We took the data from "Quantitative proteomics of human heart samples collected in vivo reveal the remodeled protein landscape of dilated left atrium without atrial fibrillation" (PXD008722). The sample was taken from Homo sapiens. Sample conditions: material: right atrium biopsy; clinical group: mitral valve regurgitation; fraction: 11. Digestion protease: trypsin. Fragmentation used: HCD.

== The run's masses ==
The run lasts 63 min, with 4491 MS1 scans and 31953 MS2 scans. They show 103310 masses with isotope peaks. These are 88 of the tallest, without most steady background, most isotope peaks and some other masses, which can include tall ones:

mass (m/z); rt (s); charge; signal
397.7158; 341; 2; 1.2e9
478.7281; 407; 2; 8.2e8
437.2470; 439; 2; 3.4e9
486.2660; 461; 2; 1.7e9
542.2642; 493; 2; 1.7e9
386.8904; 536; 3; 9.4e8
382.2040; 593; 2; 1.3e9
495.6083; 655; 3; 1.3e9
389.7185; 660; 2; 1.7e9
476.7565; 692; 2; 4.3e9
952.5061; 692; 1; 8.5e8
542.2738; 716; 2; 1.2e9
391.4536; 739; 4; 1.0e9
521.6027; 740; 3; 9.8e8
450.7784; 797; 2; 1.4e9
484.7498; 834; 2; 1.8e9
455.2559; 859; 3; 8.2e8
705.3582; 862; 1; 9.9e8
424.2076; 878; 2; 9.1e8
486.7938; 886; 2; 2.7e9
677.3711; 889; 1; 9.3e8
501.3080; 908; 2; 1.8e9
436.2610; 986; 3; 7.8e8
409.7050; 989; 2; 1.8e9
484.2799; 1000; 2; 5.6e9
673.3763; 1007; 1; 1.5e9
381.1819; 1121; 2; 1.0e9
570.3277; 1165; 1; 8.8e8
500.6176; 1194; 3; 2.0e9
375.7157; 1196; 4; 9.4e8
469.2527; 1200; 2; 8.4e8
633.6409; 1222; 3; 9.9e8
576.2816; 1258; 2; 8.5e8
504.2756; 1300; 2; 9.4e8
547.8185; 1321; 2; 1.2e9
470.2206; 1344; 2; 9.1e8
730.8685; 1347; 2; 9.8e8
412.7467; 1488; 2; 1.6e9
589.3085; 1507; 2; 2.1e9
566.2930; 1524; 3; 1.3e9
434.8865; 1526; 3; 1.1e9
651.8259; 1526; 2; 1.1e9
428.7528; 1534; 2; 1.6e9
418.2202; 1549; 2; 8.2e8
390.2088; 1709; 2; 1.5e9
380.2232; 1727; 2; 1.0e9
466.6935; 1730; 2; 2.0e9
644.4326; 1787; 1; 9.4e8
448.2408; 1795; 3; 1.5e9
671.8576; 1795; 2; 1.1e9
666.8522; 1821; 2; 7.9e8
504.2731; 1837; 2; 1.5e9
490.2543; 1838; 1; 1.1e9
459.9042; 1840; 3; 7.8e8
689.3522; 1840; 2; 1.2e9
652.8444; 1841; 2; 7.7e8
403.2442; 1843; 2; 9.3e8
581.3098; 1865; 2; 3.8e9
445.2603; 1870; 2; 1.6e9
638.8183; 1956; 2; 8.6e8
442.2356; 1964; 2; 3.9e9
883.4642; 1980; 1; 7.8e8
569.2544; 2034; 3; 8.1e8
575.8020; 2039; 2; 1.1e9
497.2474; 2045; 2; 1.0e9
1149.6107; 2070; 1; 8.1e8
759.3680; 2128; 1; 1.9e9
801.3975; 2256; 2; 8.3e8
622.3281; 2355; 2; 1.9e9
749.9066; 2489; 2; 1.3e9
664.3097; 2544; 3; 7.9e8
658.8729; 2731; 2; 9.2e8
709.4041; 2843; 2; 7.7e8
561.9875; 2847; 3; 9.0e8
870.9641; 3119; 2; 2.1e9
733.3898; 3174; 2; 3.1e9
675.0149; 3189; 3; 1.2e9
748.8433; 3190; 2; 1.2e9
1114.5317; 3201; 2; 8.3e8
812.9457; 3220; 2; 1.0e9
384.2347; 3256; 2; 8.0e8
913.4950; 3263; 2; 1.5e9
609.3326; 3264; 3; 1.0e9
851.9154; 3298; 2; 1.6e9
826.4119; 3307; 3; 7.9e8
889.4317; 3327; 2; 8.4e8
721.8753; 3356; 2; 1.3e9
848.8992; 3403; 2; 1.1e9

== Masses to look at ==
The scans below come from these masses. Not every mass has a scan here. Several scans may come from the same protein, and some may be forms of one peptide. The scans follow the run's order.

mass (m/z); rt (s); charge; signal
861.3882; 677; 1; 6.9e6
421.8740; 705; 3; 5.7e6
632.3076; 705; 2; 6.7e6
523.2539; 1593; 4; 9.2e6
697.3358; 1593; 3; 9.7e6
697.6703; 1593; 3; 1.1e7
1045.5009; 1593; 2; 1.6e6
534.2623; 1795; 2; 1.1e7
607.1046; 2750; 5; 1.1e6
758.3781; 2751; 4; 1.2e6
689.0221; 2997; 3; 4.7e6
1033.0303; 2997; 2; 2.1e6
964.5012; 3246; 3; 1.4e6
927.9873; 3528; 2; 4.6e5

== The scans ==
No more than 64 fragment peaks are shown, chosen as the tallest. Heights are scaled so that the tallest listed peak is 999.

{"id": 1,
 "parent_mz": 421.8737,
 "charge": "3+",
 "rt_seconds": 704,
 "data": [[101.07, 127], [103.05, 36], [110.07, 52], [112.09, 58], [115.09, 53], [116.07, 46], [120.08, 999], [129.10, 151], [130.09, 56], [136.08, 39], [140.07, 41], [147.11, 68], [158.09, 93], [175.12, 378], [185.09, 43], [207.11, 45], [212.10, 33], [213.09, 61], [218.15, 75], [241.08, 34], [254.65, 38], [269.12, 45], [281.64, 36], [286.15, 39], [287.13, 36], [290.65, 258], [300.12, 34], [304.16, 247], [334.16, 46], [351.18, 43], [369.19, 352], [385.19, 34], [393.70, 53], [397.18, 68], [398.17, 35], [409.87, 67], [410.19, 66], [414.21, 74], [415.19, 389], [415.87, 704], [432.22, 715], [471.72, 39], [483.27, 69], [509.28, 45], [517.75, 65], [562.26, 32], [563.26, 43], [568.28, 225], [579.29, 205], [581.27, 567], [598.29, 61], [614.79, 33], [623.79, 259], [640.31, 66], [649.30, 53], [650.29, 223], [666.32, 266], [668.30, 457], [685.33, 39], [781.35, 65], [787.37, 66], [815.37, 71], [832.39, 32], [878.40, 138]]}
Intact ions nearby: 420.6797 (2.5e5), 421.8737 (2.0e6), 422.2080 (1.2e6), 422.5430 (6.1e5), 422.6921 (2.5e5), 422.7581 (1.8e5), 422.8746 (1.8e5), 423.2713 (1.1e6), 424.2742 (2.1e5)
Likeliest peptide: QTRPDSFQER
Estimated probability: 0.99
Protein: Myopalladin (MYPN, Q86TC9)
Ions assigned: 175.12 (y1+); 304.16 (y2+); 432.22 (y3+); 579.29 (y4+); 666.32 (y5+); 781.35 (y6+); 878.40 (y7+); 517.75 (y8++); 568.28 (y9++); 483.27 (b4+); 598.29 (b5+); 685.33 (b6+); 832.39 (b7+); 158.09 (y1-NH3+); 286.15 (y2-H2O+); 287.13 (y2-NH3+); 414.21 (y3-H2O+); 415.19 (y3-NH3+); 562.26 (y4-NH3+); 212.10 (b2-H2O+); 213.09 (b2-NH3+); 369.19 (b3-NH3+); 581.27 (b5-NH3+); 290.65 (b5-H2O++); 668.30 (b6-NH3+); 334.16 (b6-H2O++); 815.37 (b7-NH3+); 471.72 (b8-H2O++); 101.07 (a1+); 415.87 (parent-H2O+++); 300.12 (internal PDS); 112.09 (Imm-R-NH3); 120.08 (Imm-F)

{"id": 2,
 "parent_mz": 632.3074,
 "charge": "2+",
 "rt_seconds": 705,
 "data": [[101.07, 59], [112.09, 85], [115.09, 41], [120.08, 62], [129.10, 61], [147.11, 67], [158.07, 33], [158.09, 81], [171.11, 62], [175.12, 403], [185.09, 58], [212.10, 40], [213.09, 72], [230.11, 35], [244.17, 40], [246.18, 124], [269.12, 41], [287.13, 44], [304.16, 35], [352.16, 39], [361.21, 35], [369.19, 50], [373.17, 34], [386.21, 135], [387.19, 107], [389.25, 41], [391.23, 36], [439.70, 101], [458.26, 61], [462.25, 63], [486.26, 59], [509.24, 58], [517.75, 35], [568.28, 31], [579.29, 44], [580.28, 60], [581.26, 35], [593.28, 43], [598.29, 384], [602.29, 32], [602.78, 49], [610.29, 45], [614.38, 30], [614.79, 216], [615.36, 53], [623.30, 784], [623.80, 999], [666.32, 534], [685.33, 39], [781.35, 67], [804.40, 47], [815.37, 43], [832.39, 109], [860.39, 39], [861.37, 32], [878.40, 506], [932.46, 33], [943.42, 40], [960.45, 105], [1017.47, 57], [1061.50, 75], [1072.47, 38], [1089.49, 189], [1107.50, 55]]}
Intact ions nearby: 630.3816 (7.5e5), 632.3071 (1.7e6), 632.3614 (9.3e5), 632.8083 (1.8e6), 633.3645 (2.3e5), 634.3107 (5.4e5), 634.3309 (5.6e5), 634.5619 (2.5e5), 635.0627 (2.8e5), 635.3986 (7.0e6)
The same neutral mass as scan 1, in a different charge state and at about the same time. Shared peaks include scan 1's y1+, y2+, y4+, y5+, y6+, y7+, y8++ and y9++.
Likeliest peptide: QTRPDSFQER
Estimated probability: 0.99
Protein: Myopalladin (MYPN, Q86TC9)
Ions assigned: 175.12 (y1+); 304.16 (y2+); 579.29 (y4+); 666.32 (y5+); 781.35 (y6+); 878.40 (y7+); 439.70 (y7++); 517.75 (y8++); 568.28 (y9++); 230.11 (b2+); 386.21 (b3+); 598.29 (b5+); 685.33 (b6+); 832.39 (b7+); 960.45 (b8+); 1089.49 (b9+); 158.09 (y1-NH3+); 287.13 (y2-NH3+); 860.39 (y7-H2O+); 861.37 (y7-NH3+); 1017.47 (y8-NH3+); 509.24 (y8-NH3++); 212.10 (b2-H2O+); 213.09 (b2-NH3+); 369.19 (b3-NH3+); 580.28 (b5-H2O+); 581.26 (b5-NH3+); 815.37 (b7-NH3+); 943.42 (b8-NH3+); 1072.47 (b9-NH3+); 101.07 (a1+); 804.40 (a7+); 932.46 (a8+); 1061.50 (a9+); 623.30 (parent-H2O++); 623.80 (parent-NH3++); 112.09 (Imm-R-NH3); 120.08 (Imm-F)

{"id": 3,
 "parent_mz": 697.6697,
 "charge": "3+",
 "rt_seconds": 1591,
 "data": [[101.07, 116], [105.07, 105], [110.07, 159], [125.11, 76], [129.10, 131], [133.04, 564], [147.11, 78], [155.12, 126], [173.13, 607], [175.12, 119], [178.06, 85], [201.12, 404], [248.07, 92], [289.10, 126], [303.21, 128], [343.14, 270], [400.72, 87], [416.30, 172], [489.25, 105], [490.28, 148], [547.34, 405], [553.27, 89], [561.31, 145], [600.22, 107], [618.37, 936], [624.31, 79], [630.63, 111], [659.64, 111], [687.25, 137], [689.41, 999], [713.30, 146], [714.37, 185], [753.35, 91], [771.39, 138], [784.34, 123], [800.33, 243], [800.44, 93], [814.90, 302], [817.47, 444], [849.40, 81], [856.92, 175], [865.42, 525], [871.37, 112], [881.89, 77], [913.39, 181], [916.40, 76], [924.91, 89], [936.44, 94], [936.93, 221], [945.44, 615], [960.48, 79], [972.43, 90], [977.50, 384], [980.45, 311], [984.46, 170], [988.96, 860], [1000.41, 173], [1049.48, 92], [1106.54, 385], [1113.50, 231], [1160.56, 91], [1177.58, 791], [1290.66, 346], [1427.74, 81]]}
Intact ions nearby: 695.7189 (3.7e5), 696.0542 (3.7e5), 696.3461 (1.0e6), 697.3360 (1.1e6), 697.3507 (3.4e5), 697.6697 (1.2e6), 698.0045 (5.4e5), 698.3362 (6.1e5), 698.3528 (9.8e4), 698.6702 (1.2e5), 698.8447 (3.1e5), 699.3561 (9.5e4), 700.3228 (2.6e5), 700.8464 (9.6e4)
Likeliest peptide: LSC(cam)TSNHLAEC(cam)QAAMLRK selected as M+1
Estimated probability: 0.99
Protein: FYVE and coiled-coil domain-containing protein 1 (FYCO1, Q9BQS8)
Ions assigned: 147.11 (y1+); 303.21 (y2+); 416.30 (y3+); 547.34 (y4+); 618.37 (y5+); 689.41 (y6+); 817.47 (y7+); 977.50 (y8+); 489.25 (y8++); 1106.54 (y9+); 1177.58 (y10+); 1290.66 (y11+); 714.37 (y12++); 771.39 (y13++); 814.90 (y14++); 865.42 (y15++); 945.44 (y16++); 630.63 (y16+++); 988.96 (y17++); 659.64 (y17+++); 201.12 (b2+); 800.33 (b7+); 984.46 (b9+); 1113.50 (b10+); 129.10 (y1-H2O+); 800.44 (y7-NH3+); 400.72 (y7-NH3++); 960.48 (y8-NH3+); 1160.56 (y10-NH3+); 856.92 (y15-NH3++); 936.44 (y16-H2O++); 936.93 (y16-NH3++); 980.45 (y17-NH3++); 343.14 (b3-H2O+); 173.13 (a2+); 248.07 (internal SC(cam)); 289.10 (internal C(cam)Q); 101.07 (Imm-Q); 110.07 (Imm-H); 133.04 (Imm-C(cam))

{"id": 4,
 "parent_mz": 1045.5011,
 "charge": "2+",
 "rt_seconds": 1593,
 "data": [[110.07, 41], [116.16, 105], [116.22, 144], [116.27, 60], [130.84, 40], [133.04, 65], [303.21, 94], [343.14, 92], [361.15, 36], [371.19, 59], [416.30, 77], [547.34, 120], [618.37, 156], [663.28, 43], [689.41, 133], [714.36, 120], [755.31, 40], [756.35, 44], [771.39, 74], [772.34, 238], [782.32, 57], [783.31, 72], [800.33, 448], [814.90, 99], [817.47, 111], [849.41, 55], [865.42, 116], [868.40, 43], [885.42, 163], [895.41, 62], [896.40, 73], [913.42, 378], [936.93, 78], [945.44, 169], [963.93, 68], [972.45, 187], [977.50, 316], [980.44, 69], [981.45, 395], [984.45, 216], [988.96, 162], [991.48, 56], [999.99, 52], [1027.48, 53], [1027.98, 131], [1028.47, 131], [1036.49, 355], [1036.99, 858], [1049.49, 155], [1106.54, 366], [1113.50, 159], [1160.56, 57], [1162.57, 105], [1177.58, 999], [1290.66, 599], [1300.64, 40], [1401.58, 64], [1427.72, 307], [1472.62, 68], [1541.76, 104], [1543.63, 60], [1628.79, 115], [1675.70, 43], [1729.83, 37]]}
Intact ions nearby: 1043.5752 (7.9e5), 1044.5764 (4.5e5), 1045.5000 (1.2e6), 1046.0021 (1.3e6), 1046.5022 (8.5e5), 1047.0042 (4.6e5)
Likeliest peptide: LSC(cam)TSNHLAEC(cam)QAAMLRK
Estimated probability: 0.99
Protein: FYVE and coiled-coil domain-containing protein 1 (FYCO1, Q9BQS8)
Ions assigned: 303.21 (y2+); 416.30 (y3+); 547.34 (y4+); 618.37 (y5+); 689.41 (y6+); 817.47 (y7+); 977.50 (y8+); 1106.54 (y9+); 1177.58 (y10+); 1290.66 (y11+); 1427.72 (y12+); 714.36 (y12++); 1541.76 (y13+); 771.39 (y13++); 1628.79 (y14+); 814.90 (y14++); 1729.83 (y15+); 865.42 (y15++); 945.44 (y16++); 988.96 (y17++); 361.15 (b3+); 663.28 (b6+); 800.33 (b7+); 913.42 (b8+); 984.45 (b9+); 1113.50 (b10+); 1401.58 (b12+); 1472.62 (b13+); 772.34 (b14++); 972.45 (b17++); 1160.56 (y10-NH3+); 936.93 (y16-NH3++); 980.44 (y17-NH3++); 343.14 (b3-H2O+); 782.32 (b7-H2O+); 783.31 (b7-NH3+); 895.41 (b8-H2O+); 896.40 (b8-NH3+); 963.93 (b17-NH3++); 885.42 (a8+); 1036.49 (parent-H2O++); 1036.99 (parent-NH3++); 110.07 (Imm-H); 133.04 (Imm-C(cam))

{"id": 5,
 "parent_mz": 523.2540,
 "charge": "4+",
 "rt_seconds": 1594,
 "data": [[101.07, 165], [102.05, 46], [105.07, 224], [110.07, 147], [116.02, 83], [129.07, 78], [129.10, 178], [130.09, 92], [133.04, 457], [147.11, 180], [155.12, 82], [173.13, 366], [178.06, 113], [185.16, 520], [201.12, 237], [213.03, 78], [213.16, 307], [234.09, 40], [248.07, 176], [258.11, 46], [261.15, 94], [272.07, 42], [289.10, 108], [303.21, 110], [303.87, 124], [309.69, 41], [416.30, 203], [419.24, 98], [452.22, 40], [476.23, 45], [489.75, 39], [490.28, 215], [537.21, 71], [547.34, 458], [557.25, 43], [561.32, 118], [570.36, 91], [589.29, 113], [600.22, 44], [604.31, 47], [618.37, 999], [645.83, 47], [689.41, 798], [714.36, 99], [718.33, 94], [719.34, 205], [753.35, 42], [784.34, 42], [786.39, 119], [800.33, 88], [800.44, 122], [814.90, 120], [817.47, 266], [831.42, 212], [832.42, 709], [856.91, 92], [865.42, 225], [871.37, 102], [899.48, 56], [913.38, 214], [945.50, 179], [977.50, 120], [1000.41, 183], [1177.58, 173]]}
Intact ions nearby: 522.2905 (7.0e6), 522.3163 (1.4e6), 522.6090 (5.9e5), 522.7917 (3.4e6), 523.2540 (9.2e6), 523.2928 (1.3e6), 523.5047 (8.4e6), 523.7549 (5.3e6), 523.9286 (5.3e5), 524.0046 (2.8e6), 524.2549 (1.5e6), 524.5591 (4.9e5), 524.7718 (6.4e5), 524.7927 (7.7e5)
Same neutral mass as scan 4, at another charge and at about the same time. Shared peaks include scan 4's y5+, y6+, y7+, y8+, y10+, y12++, y14++ and y15++.
Likeliest peptide: LSC(cam)TSNHLAEC(cam)QAAMLRK
Estimated probability: 0.99
Protein: FYVE and coiled-coil domain-containing protein 1 (FYCO1, Q9BQS8)
Ions assigned: 147.11 (y1+); 303.21 (y2+); 416.30 (y3+); 547.34 (y4+); 618.37 (y5+); 309.69 (y5++); 689.41 (y6+); 817.47 (y7+); 977.50 (y8+); 1177.58 (y10+); 589.29 (y10++); 645.83 (y11++); 714.36 (y12++); 814.90 (y14++); 865.42 (y15++); 201.12 (b2+); 800.33 (b7+); 557.25 (b10++); 129.10 (y1-H2O+); 130.09 (y1-NH3+); 800.44 (y7-NH3+); 856.91 (y15-NH3++); 173.13 (a2+); 248.07 (internal SC(cam)); 289.10 (internal C(cam)Q); 452.22 (internal SNHL); 101.07 (Imm-Q); 102.05 (Imm-E); 110.07 (Imm-H); 133.04 (Imm-C(cam))

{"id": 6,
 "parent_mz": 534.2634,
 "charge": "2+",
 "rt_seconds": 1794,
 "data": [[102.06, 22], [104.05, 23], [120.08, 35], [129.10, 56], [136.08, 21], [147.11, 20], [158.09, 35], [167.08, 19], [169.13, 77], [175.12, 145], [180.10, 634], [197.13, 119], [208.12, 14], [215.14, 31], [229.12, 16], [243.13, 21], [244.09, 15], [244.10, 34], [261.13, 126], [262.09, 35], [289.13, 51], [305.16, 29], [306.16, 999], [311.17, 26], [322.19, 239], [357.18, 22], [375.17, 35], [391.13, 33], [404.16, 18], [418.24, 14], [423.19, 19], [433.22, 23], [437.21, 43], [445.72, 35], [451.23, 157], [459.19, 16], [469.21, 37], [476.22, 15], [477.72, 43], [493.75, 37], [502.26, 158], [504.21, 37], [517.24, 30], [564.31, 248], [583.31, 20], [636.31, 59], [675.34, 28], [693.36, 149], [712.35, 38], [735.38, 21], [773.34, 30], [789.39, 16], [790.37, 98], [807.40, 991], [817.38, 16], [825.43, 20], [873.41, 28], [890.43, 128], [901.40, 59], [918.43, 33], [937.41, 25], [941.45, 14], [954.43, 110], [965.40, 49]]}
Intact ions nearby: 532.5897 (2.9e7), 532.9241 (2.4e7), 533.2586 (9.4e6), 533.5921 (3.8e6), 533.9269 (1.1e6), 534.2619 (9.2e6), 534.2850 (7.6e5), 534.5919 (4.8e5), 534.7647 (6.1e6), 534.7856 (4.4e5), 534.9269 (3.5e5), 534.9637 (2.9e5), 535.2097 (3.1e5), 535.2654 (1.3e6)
Likeliest peptide: LM(ox)NEIEFR
Estimated probability: 0.99
Protein: Myopalladin (MYPN, Q86TC9)
Ions assigned: 175.12 (y1+); 322.19 (y2+); 451.23 (y3+); 564.31 (y4+); 693.36 (y5+); 807.40 (y6+); 954.43 (y7+); 477.72 (y7++); 261.13 (b2+); 375.17 (b3+); 504.21 (b4+); 158.09 (y1-NH3+); 305.16 (y2-NH3+); 433.22 (y3-H2O+); 675.34 (y5-H2O+); 789.39 (y6-H2O+); 790.37 (y6-NH3+); 890.43 (y7-CH4SO+); 937.41 (y7-NH3+); 445.72 (y7-CH4SO++); 469.21 (y7-NH3++); 197.13 (b2-CH4SO+); 311.17 (b3-CH4SO+); 476.22 (a4+); 502.26 (parent-CH4SO++); 215.14 (internal EI-CO); 243.13 (internal EI); 244.09 (internal NE); 262.09 (internal M(ox)N); 357.18 (internal NEI); 391.13 (internal M(ox)NE); 102.06 (Imm-E); 104.05 (Imm-M); 120.08 (Imm-F)

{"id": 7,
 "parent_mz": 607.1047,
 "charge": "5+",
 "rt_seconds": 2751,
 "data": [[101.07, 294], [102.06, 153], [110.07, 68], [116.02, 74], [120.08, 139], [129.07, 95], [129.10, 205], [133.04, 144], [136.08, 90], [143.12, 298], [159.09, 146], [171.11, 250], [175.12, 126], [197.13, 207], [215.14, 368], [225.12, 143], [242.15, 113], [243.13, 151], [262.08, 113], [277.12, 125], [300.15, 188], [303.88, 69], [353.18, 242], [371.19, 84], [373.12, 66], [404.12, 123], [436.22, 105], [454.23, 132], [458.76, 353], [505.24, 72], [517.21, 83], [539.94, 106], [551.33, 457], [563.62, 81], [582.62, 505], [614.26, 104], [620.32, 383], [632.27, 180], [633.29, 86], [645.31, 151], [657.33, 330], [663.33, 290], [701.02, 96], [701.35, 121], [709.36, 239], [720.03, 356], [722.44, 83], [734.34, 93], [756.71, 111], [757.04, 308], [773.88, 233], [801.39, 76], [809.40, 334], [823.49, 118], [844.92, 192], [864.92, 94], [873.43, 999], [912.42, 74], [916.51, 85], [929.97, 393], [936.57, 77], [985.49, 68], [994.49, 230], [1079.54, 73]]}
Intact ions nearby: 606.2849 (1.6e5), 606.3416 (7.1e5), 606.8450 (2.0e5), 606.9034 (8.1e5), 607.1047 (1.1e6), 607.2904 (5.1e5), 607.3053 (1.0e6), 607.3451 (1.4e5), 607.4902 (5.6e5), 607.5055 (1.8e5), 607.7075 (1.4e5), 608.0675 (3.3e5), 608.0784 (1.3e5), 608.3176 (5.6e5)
Likeliest peptide: ELQTC(cam)LQGLELGAAEKEEDYHTALRR selected as M+1
Estimated probability: 0.99
Protein: FYVE and coiled-coil domain-containing protein 1 (FYCO1, Q9BQS8)
Ions assigned: 175.12 (y1+); 916.51 (y7+); 458.76 (y7++); 645.31 (y10++); 709.36 (y11++); 773.88 (y12++); 809.40 (y13++); 539.94 (y13+++); 844.92 (y14++); 563.62 (y14+++); 582.62 (y15+++); 929.97 (y16++); 620.32 (y16+++); 994.49 (y17++); 663.33 (y17+++); 701.02 (y18+++); 1079.54 (y19++); 720.03 (y19+++); 243.13 (b2+); 371.19 (b3+); 632.27 (b5+); 864.92 (y15-NH3++); 985.49 (y17-H2O++); 225.12 (b2-H2O+); 353.18 (b3-H2O+); 454.23 (b4-H2O+); 614.26 (b5-H2O+); 912.42 (b8-H2O+); 102.06 (a1+); 215.14 (a2+); 129.07 (internal GA); 143.12 (internal GL-CO); 171.11 (internal GL); 242.15 (internal LQ); 262.08 (internal TC(cam)); 300.15 (internal GLE); 517.21 (internal DYHT); 101.07 (Imm-Q); 110.07 (Imm-H); 133.04 (Imm-C(cam)); 136.08 (Imm-Y)

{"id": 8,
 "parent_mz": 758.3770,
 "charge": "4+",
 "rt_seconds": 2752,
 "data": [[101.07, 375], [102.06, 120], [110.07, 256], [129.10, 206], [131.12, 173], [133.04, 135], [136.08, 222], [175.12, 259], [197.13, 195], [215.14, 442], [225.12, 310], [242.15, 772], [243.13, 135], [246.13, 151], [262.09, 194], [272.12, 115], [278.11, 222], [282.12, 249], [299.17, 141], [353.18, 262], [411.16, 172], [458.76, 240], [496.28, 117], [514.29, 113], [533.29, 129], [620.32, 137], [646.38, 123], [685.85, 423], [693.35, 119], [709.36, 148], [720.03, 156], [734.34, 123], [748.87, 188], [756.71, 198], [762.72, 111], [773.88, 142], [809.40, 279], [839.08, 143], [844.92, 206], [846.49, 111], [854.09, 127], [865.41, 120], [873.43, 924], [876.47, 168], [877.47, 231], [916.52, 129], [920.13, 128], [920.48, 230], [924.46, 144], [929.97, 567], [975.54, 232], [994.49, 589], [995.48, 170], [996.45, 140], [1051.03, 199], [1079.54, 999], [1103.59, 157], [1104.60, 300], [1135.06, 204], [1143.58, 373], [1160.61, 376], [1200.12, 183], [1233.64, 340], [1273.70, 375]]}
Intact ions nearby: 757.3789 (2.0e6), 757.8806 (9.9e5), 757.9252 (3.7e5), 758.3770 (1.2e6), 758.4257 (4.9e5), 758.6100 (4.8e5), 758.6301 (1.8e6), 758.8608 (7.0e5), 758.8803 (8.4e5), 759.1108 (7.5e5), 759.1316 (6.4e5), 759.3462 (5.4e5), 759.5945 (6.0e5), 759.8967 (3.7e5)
Likeliest peptide: ELQTC(cam)LQGLELGAAEKEEDYHTALRR
Estimated probability: 0.99
Protein: FYVE and coiled-coil domain-containing protein 1 (FYCO1, Q9BQS8)
Ions assigned: 175.12 (y1+); 916.52 (y7+); 458.76 (y7++); 709.36 (y11++); 773.88 (y12++); 809.40 (y13++); 844.92 (y14++); 929.97 (y16++); 620.32 (y16+++); 994.49 (y17++); 1051.03 (y18++); 1079.54 (y19++); 720.03 (y19+++); 1143.58 (y20++); 762.72 (y20+++); 1200.12 (y21++); 243.13 (b2+); 1135.06 (y20-NH3++); 225.12 (b2-H2O+); 353.18 (b3-H2O+); 102.06 (a1+); 215.14 (a2+); 242.15 (internal LQ); 262.09 (internal TC(cam)); 272.12 (internal AAE); 299.17 (internal LQG); 101.07 (Imm-Q); 110.07 (Imm-H); 133.04 (Imm-C(cam)); 136.08 (Imm-Y)

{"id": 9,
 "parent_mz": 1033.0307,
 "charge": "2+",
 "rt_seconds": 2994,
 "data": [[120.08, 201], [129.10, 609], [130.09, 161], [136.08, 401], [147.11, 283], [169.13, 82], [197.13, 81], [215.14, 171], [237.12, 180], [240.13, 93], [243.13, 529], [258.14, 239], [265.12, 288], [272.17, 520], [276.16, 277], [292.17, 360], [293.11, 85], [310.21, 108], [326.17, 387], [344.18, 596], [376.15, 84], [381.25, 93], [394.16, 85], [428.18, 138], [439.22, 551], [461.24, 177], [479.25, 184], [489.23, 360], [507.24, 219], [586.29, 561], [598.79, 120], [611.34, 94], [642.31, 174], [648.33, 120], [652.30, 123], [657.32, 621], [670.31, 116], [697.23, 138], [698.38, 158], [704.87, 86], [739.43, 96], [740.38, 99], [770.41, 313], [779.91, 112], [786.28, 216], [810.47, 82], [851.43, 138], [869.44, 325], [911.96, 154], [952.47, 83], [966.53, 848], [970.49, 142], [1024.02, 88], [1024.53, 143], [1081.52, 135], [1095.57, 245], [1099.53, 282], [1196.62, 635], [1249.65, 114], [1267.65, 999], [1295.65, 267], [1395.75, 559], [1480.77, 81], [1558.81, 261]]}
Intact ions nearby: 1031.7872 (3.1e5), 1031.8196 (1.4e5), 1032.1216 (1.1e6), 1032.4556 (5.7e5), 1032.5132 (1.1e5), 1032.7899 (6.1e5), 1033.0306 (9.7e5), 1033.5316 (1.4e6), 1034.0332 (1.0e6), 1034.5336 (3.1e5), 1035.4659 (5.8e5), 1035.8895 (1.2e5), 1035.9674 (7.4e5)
Likeliest peptide: LETYYKATEPVIAFYEK
Estimated probability: 0.99
Protein: Adenylate kinase isoenzyme 1 (AK1, P00568)
Ions assigned: 147.11 (y1+); 276.16 (y2+); 439.22 (y3+); 586.29 (y4+); 657.32 (y5+); 770.41 (y6+); 966.53 (y8+); 1095.57 (y9+); 1196.62 (y10+); 1267.65 (y11+); 1395.75 (y12+); 698.38 (y12++); 1558.81 (y13+); 779.91 (y13++); 911.96 (y15++); 243.13 (b2+); 344.18 (b3+); 507.24 (b4+); 670.31 (b5+); 869.44 (b7+); 970.49 (b8+); 1099.53 (b9+); 598.79 (b10++); 1295.65 (b11+); 648.33 (b11++); 704.87 (b12++); 740.38 (b13++); 129.10 (y1-H2O+); 130.09 (y1-NH3+); 258.14 (y2-H2O+); 1249.65 (y11-H2O+); 326.17 (b3-H2O+); 489.23 (b4-H2O+); 652.30 (b5-H2O+); 851.43 (b7-H2O+); 952.47 (b8-H2O+); 1081.52 (b9-H2O+); 215.14 (a2+); 479.25 (a4+); 642.31 (a5+); 1024.02 (parent-H2O++); 169.13 (internal PV-CO); 197.13 (internal PV); 237.12 (internal TY-CO); 265.12 (internal TY); 292.17 (internal YK); 293.11 (internal YE); 310.21 (internal PVI); 376.15 (internal ETY-H2O); 381.25 (internal PVIA); 394.16 (internal ETY); 428.18 (internal TYY); 120.08 (Imm-F); 136.08 (Imm-Y); 1024.53 (parent-H2O++ iso1)

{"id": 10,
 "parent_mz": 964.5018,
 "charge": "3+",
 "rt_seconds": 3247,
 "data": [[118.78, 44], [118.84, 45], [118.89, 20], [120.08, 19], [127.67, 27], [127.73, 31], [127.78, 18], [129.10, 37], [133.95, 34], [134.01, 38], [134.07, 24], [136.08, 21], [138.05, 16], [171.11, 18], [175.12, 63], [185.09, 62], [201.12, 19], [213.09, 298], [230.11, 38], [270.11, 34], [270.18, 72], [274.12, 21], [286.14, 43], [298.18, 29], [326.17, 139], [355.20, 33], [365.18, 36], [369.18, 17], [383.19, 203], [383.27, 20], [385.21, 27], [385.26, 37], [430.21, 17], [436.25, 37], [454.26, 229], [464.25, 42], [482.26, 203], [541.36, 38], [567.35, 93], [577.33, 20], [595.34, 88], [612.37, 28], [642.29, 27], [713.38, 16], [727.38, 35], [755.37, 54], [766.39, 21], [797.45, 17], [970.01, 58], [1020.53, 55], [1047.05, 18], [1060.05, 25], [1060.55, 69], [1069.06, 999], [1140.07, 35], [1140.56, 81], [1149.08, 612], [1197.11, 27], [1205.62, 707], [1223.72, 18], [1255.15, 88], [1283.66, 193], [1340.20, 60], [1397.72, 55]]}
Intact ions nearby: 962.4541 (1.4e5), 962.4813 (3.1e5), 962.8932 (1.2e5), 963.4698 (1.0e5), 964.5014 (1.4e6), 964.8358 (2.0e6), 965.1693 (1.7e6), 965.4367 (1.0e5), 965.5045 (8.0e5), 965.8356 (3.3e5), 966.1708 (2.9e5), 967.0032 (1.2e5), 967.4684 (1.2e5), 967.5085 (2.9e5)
Likeliest peptide: unidentified

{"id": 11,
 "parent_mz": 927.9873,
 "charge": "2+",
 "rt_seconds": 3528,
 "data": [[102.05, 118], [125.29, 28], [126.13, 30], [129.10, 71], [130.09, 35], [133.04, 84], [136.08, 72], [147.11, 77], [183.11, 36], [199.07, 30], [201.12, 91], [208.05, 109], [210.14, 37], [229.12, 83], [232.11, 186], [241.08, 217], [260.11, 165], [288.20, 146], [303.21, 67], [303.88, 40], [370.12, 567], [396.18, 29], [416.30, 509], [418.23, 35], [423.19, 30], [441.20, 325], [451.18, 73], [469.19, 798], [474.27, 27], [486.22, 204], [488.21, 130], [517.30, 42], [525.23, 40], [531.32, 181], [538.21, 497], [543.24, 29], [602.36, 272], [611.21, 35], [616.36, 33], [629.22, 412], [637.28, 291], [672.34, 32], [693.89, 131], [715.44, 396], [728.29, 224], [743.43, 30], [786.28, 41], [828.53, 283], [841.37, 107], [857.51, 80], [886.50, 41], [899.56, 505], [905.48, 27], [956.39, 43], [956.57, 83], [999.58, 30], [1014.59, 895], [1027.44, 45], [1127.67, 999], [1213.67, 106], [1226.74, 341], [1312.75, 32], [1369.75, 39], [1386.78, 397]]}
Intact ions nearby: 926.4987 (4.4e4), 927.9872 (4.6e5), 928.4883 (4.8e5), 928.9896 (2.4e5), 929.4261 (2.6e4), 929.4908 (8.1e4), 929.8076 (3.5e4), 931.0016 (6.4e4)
Likeliest peptide: (pyro)-QEEVC(cam)VIDALLADIRK
Estimated probability: 0.99
Protein: Inverted formin-2 (INF2, Q27J81)
Ions assigned: 147.11 (y1+); 303.21 (y2+); 416.30 (y3+); 531.32 (y4+); 602.36 (y5+); 715.44 (y6+); 828.53 (y7+); 899.56 (y8+); 1014.59 (y9+); 1127.67 (y10+); 1226.74 (y11+); 1386.78 (y12+); 693.89 (y12++); 743.43 (y13++); 241.08 (b2+); 370.12 (b3+); 469.19 (b4+); 629.22 (b5+); 728.29 (b6+); 841.37 (b7+); 956.39 (b8+); 1027.44 (b9+); 129.10 (y1-H2O+); 130.09 (y1-NH3+); 1369.75 (y12-NH3+); 451.18 (b4-H2O+); 611.21 (b5-H2O+); 441.20 (a4+); 201.12 (internal EV-CO); 229.12 (internal EV); 232.11 (internal VC(cam)-CO); 260.11 (internal VC(cam)); 488.21 (internal EVC(cam)V); 102.05 (Imm-E); 133.04 (Imm-C(cam))

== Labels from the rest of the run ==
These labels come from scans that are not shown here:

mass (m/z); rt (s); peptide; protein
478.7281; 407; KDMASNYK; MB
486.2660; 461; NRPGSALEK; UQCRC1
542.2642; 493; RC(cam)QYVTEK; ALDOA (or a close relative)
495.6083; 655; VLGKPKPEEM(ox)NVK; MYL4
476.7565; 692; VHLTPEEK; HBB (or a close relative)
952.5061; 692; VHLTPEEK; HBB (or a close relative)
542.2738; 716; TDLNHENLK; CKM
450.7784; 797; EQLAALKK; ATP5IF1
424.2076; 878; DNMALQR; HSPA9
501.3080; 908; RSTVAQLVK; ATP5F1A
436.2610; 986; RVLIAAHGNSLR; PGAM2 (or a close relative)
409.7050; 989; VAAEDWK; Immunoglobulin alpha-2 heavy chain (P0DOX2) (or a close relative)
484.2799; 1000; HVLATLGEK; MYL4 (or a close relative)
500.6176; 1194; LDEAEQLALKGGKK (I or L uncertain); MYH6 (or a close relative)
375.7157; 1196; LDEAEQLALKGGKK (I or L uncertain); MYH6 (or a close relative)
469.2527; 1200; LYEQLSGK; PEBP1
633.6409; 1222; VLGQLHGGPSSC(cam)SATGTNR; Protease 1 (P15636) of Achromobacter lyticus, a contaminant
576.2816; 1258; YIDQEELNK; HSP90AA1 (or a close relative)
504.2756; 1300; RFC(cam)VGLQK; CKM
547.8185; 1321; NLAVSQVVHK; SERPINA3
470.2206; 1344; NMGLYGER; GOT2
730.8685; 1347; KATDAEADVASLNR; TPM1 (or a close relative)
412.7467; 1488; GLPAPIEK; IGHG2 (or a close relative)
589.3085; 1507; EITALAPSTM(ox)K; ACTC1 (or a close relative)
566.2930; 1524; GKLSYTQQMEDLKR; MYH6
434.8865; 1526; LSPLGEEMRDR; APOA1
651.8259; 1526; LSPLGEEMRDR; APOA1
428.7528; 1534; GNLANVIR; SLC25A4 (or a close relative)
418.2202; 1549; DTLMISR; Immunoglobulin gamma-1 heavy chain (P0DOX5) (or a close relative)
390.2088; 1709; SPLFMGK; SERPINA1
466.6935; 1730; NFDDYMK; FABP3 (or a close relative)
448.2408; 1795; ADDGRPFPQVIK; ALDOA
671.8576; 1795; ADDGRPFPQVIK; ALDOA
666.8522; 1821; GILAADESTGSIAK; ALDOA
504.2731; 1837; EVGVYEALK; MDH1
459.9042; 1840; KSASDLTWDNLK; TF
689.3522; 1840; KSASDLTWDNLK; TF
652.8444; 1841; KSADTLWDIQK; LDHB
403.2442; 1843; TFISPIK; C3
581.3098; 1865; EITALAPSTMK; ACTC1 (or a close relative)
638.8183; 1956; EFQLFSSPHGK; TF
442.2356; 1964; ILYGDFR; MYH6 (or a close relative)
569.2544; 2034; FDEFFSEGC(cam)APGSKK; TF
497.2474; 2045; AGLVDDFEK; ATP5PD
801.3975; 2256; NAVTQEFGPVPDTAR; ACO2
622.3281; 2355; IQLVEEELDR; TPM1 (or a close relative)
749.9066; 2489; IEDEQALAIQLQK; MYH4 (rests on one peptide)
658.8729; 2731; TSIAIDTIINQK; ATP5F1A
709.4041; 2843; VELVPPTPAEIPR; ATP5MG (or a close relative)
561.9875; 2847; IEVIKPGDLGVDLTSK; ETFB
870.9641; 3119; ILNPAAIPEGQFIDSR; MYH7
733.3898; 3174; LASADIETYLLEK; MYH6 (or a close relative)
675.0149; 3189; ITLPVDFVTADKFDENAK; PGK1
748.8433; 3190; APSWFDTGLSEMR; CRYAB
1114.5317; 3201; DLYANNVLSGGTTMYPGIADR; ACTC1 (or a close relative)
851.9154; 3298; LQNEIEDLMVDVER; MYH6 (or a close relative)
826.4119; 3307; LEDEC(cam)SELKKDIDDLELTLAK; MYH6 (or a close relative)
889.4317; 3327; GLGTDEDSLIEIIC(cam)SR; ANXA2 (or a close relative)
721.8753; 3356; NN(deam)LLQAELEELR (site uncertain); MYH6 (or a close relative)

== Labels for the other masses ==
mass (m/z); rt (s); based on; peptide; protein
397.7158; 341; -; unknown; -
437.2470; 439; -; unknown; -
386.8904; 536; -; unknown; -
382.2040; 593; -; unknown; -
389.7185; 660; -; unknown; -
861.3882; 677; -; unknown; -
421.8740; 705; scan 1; QTRPDSFQER; MYPN
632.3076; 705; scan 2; QTRPDSFQER; MYPN
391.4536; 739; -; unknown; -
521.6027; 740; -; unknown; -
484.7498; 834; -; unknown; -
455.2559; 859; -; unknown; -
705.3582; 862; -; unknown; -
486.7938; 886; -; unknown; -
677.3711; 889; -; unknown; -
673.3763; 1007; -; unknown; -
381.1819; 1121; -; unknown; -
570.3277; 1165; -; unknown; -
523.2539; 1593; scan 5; LSC(cam)TSNHLAEC(cam)QAAMLRK; FYCO1
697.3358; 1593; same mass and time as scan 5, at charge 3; LSC(cam)TSNHLAEC(cam)QAAMLRK; FYCO1
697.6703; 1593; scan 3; LSC(cam)TSNHLAEC(cam)QAAMLRK selected as M+1; FYCO1
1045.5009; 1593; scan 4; LSC(cam)TSNHLAEC(cam)QAAMLRK; FYCO1
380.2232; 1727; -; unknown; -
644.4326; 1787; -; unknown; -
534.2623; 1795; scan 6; LM(ox)NEIEFR; MYPN
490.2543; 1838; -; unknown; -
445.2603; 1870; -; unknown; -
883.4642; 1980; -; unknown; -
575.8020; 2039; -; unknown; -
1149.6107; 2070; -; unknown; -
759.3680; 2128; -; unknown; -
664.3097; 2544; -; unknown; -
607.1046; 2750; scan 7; ELQTC(cam)LQGLELGAAEKEEDYHTALRR selected as M+1; FYCO1
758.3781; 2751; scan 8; ELQTC(cam)LQGLELGAAEKEEDYHTALRR; FYCO1
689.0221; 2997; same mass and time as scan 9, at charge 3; LETYYKATEPVIAFYEK; AK1
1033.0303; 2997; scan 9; LETYYKATEPVIAFYEK; AK1
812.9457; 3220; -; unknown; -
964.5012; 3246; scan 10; unknown; -
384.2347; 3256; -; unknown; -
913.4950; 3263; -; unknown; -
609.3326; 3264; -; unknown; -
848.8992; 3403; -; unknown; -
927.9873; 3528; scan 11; (pyro)-QEEVC(cam)VIDALLADIRK; INF2

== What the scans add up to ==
- Scans 1, 2 and 6: 2 peptides of Myopalladin (MYPN, Q86TC9). These scans cover residues 622-631 and 912-919 of its 1320 residues.
- Scans 3, 4, 5, 7 and 8: 2 peptides of FYVE and coiled-coil domain-containing protein 1 (FYCO1, Q9BQS8). These scans cover residues 314-339 and 1060-1077 of its 1478 residues.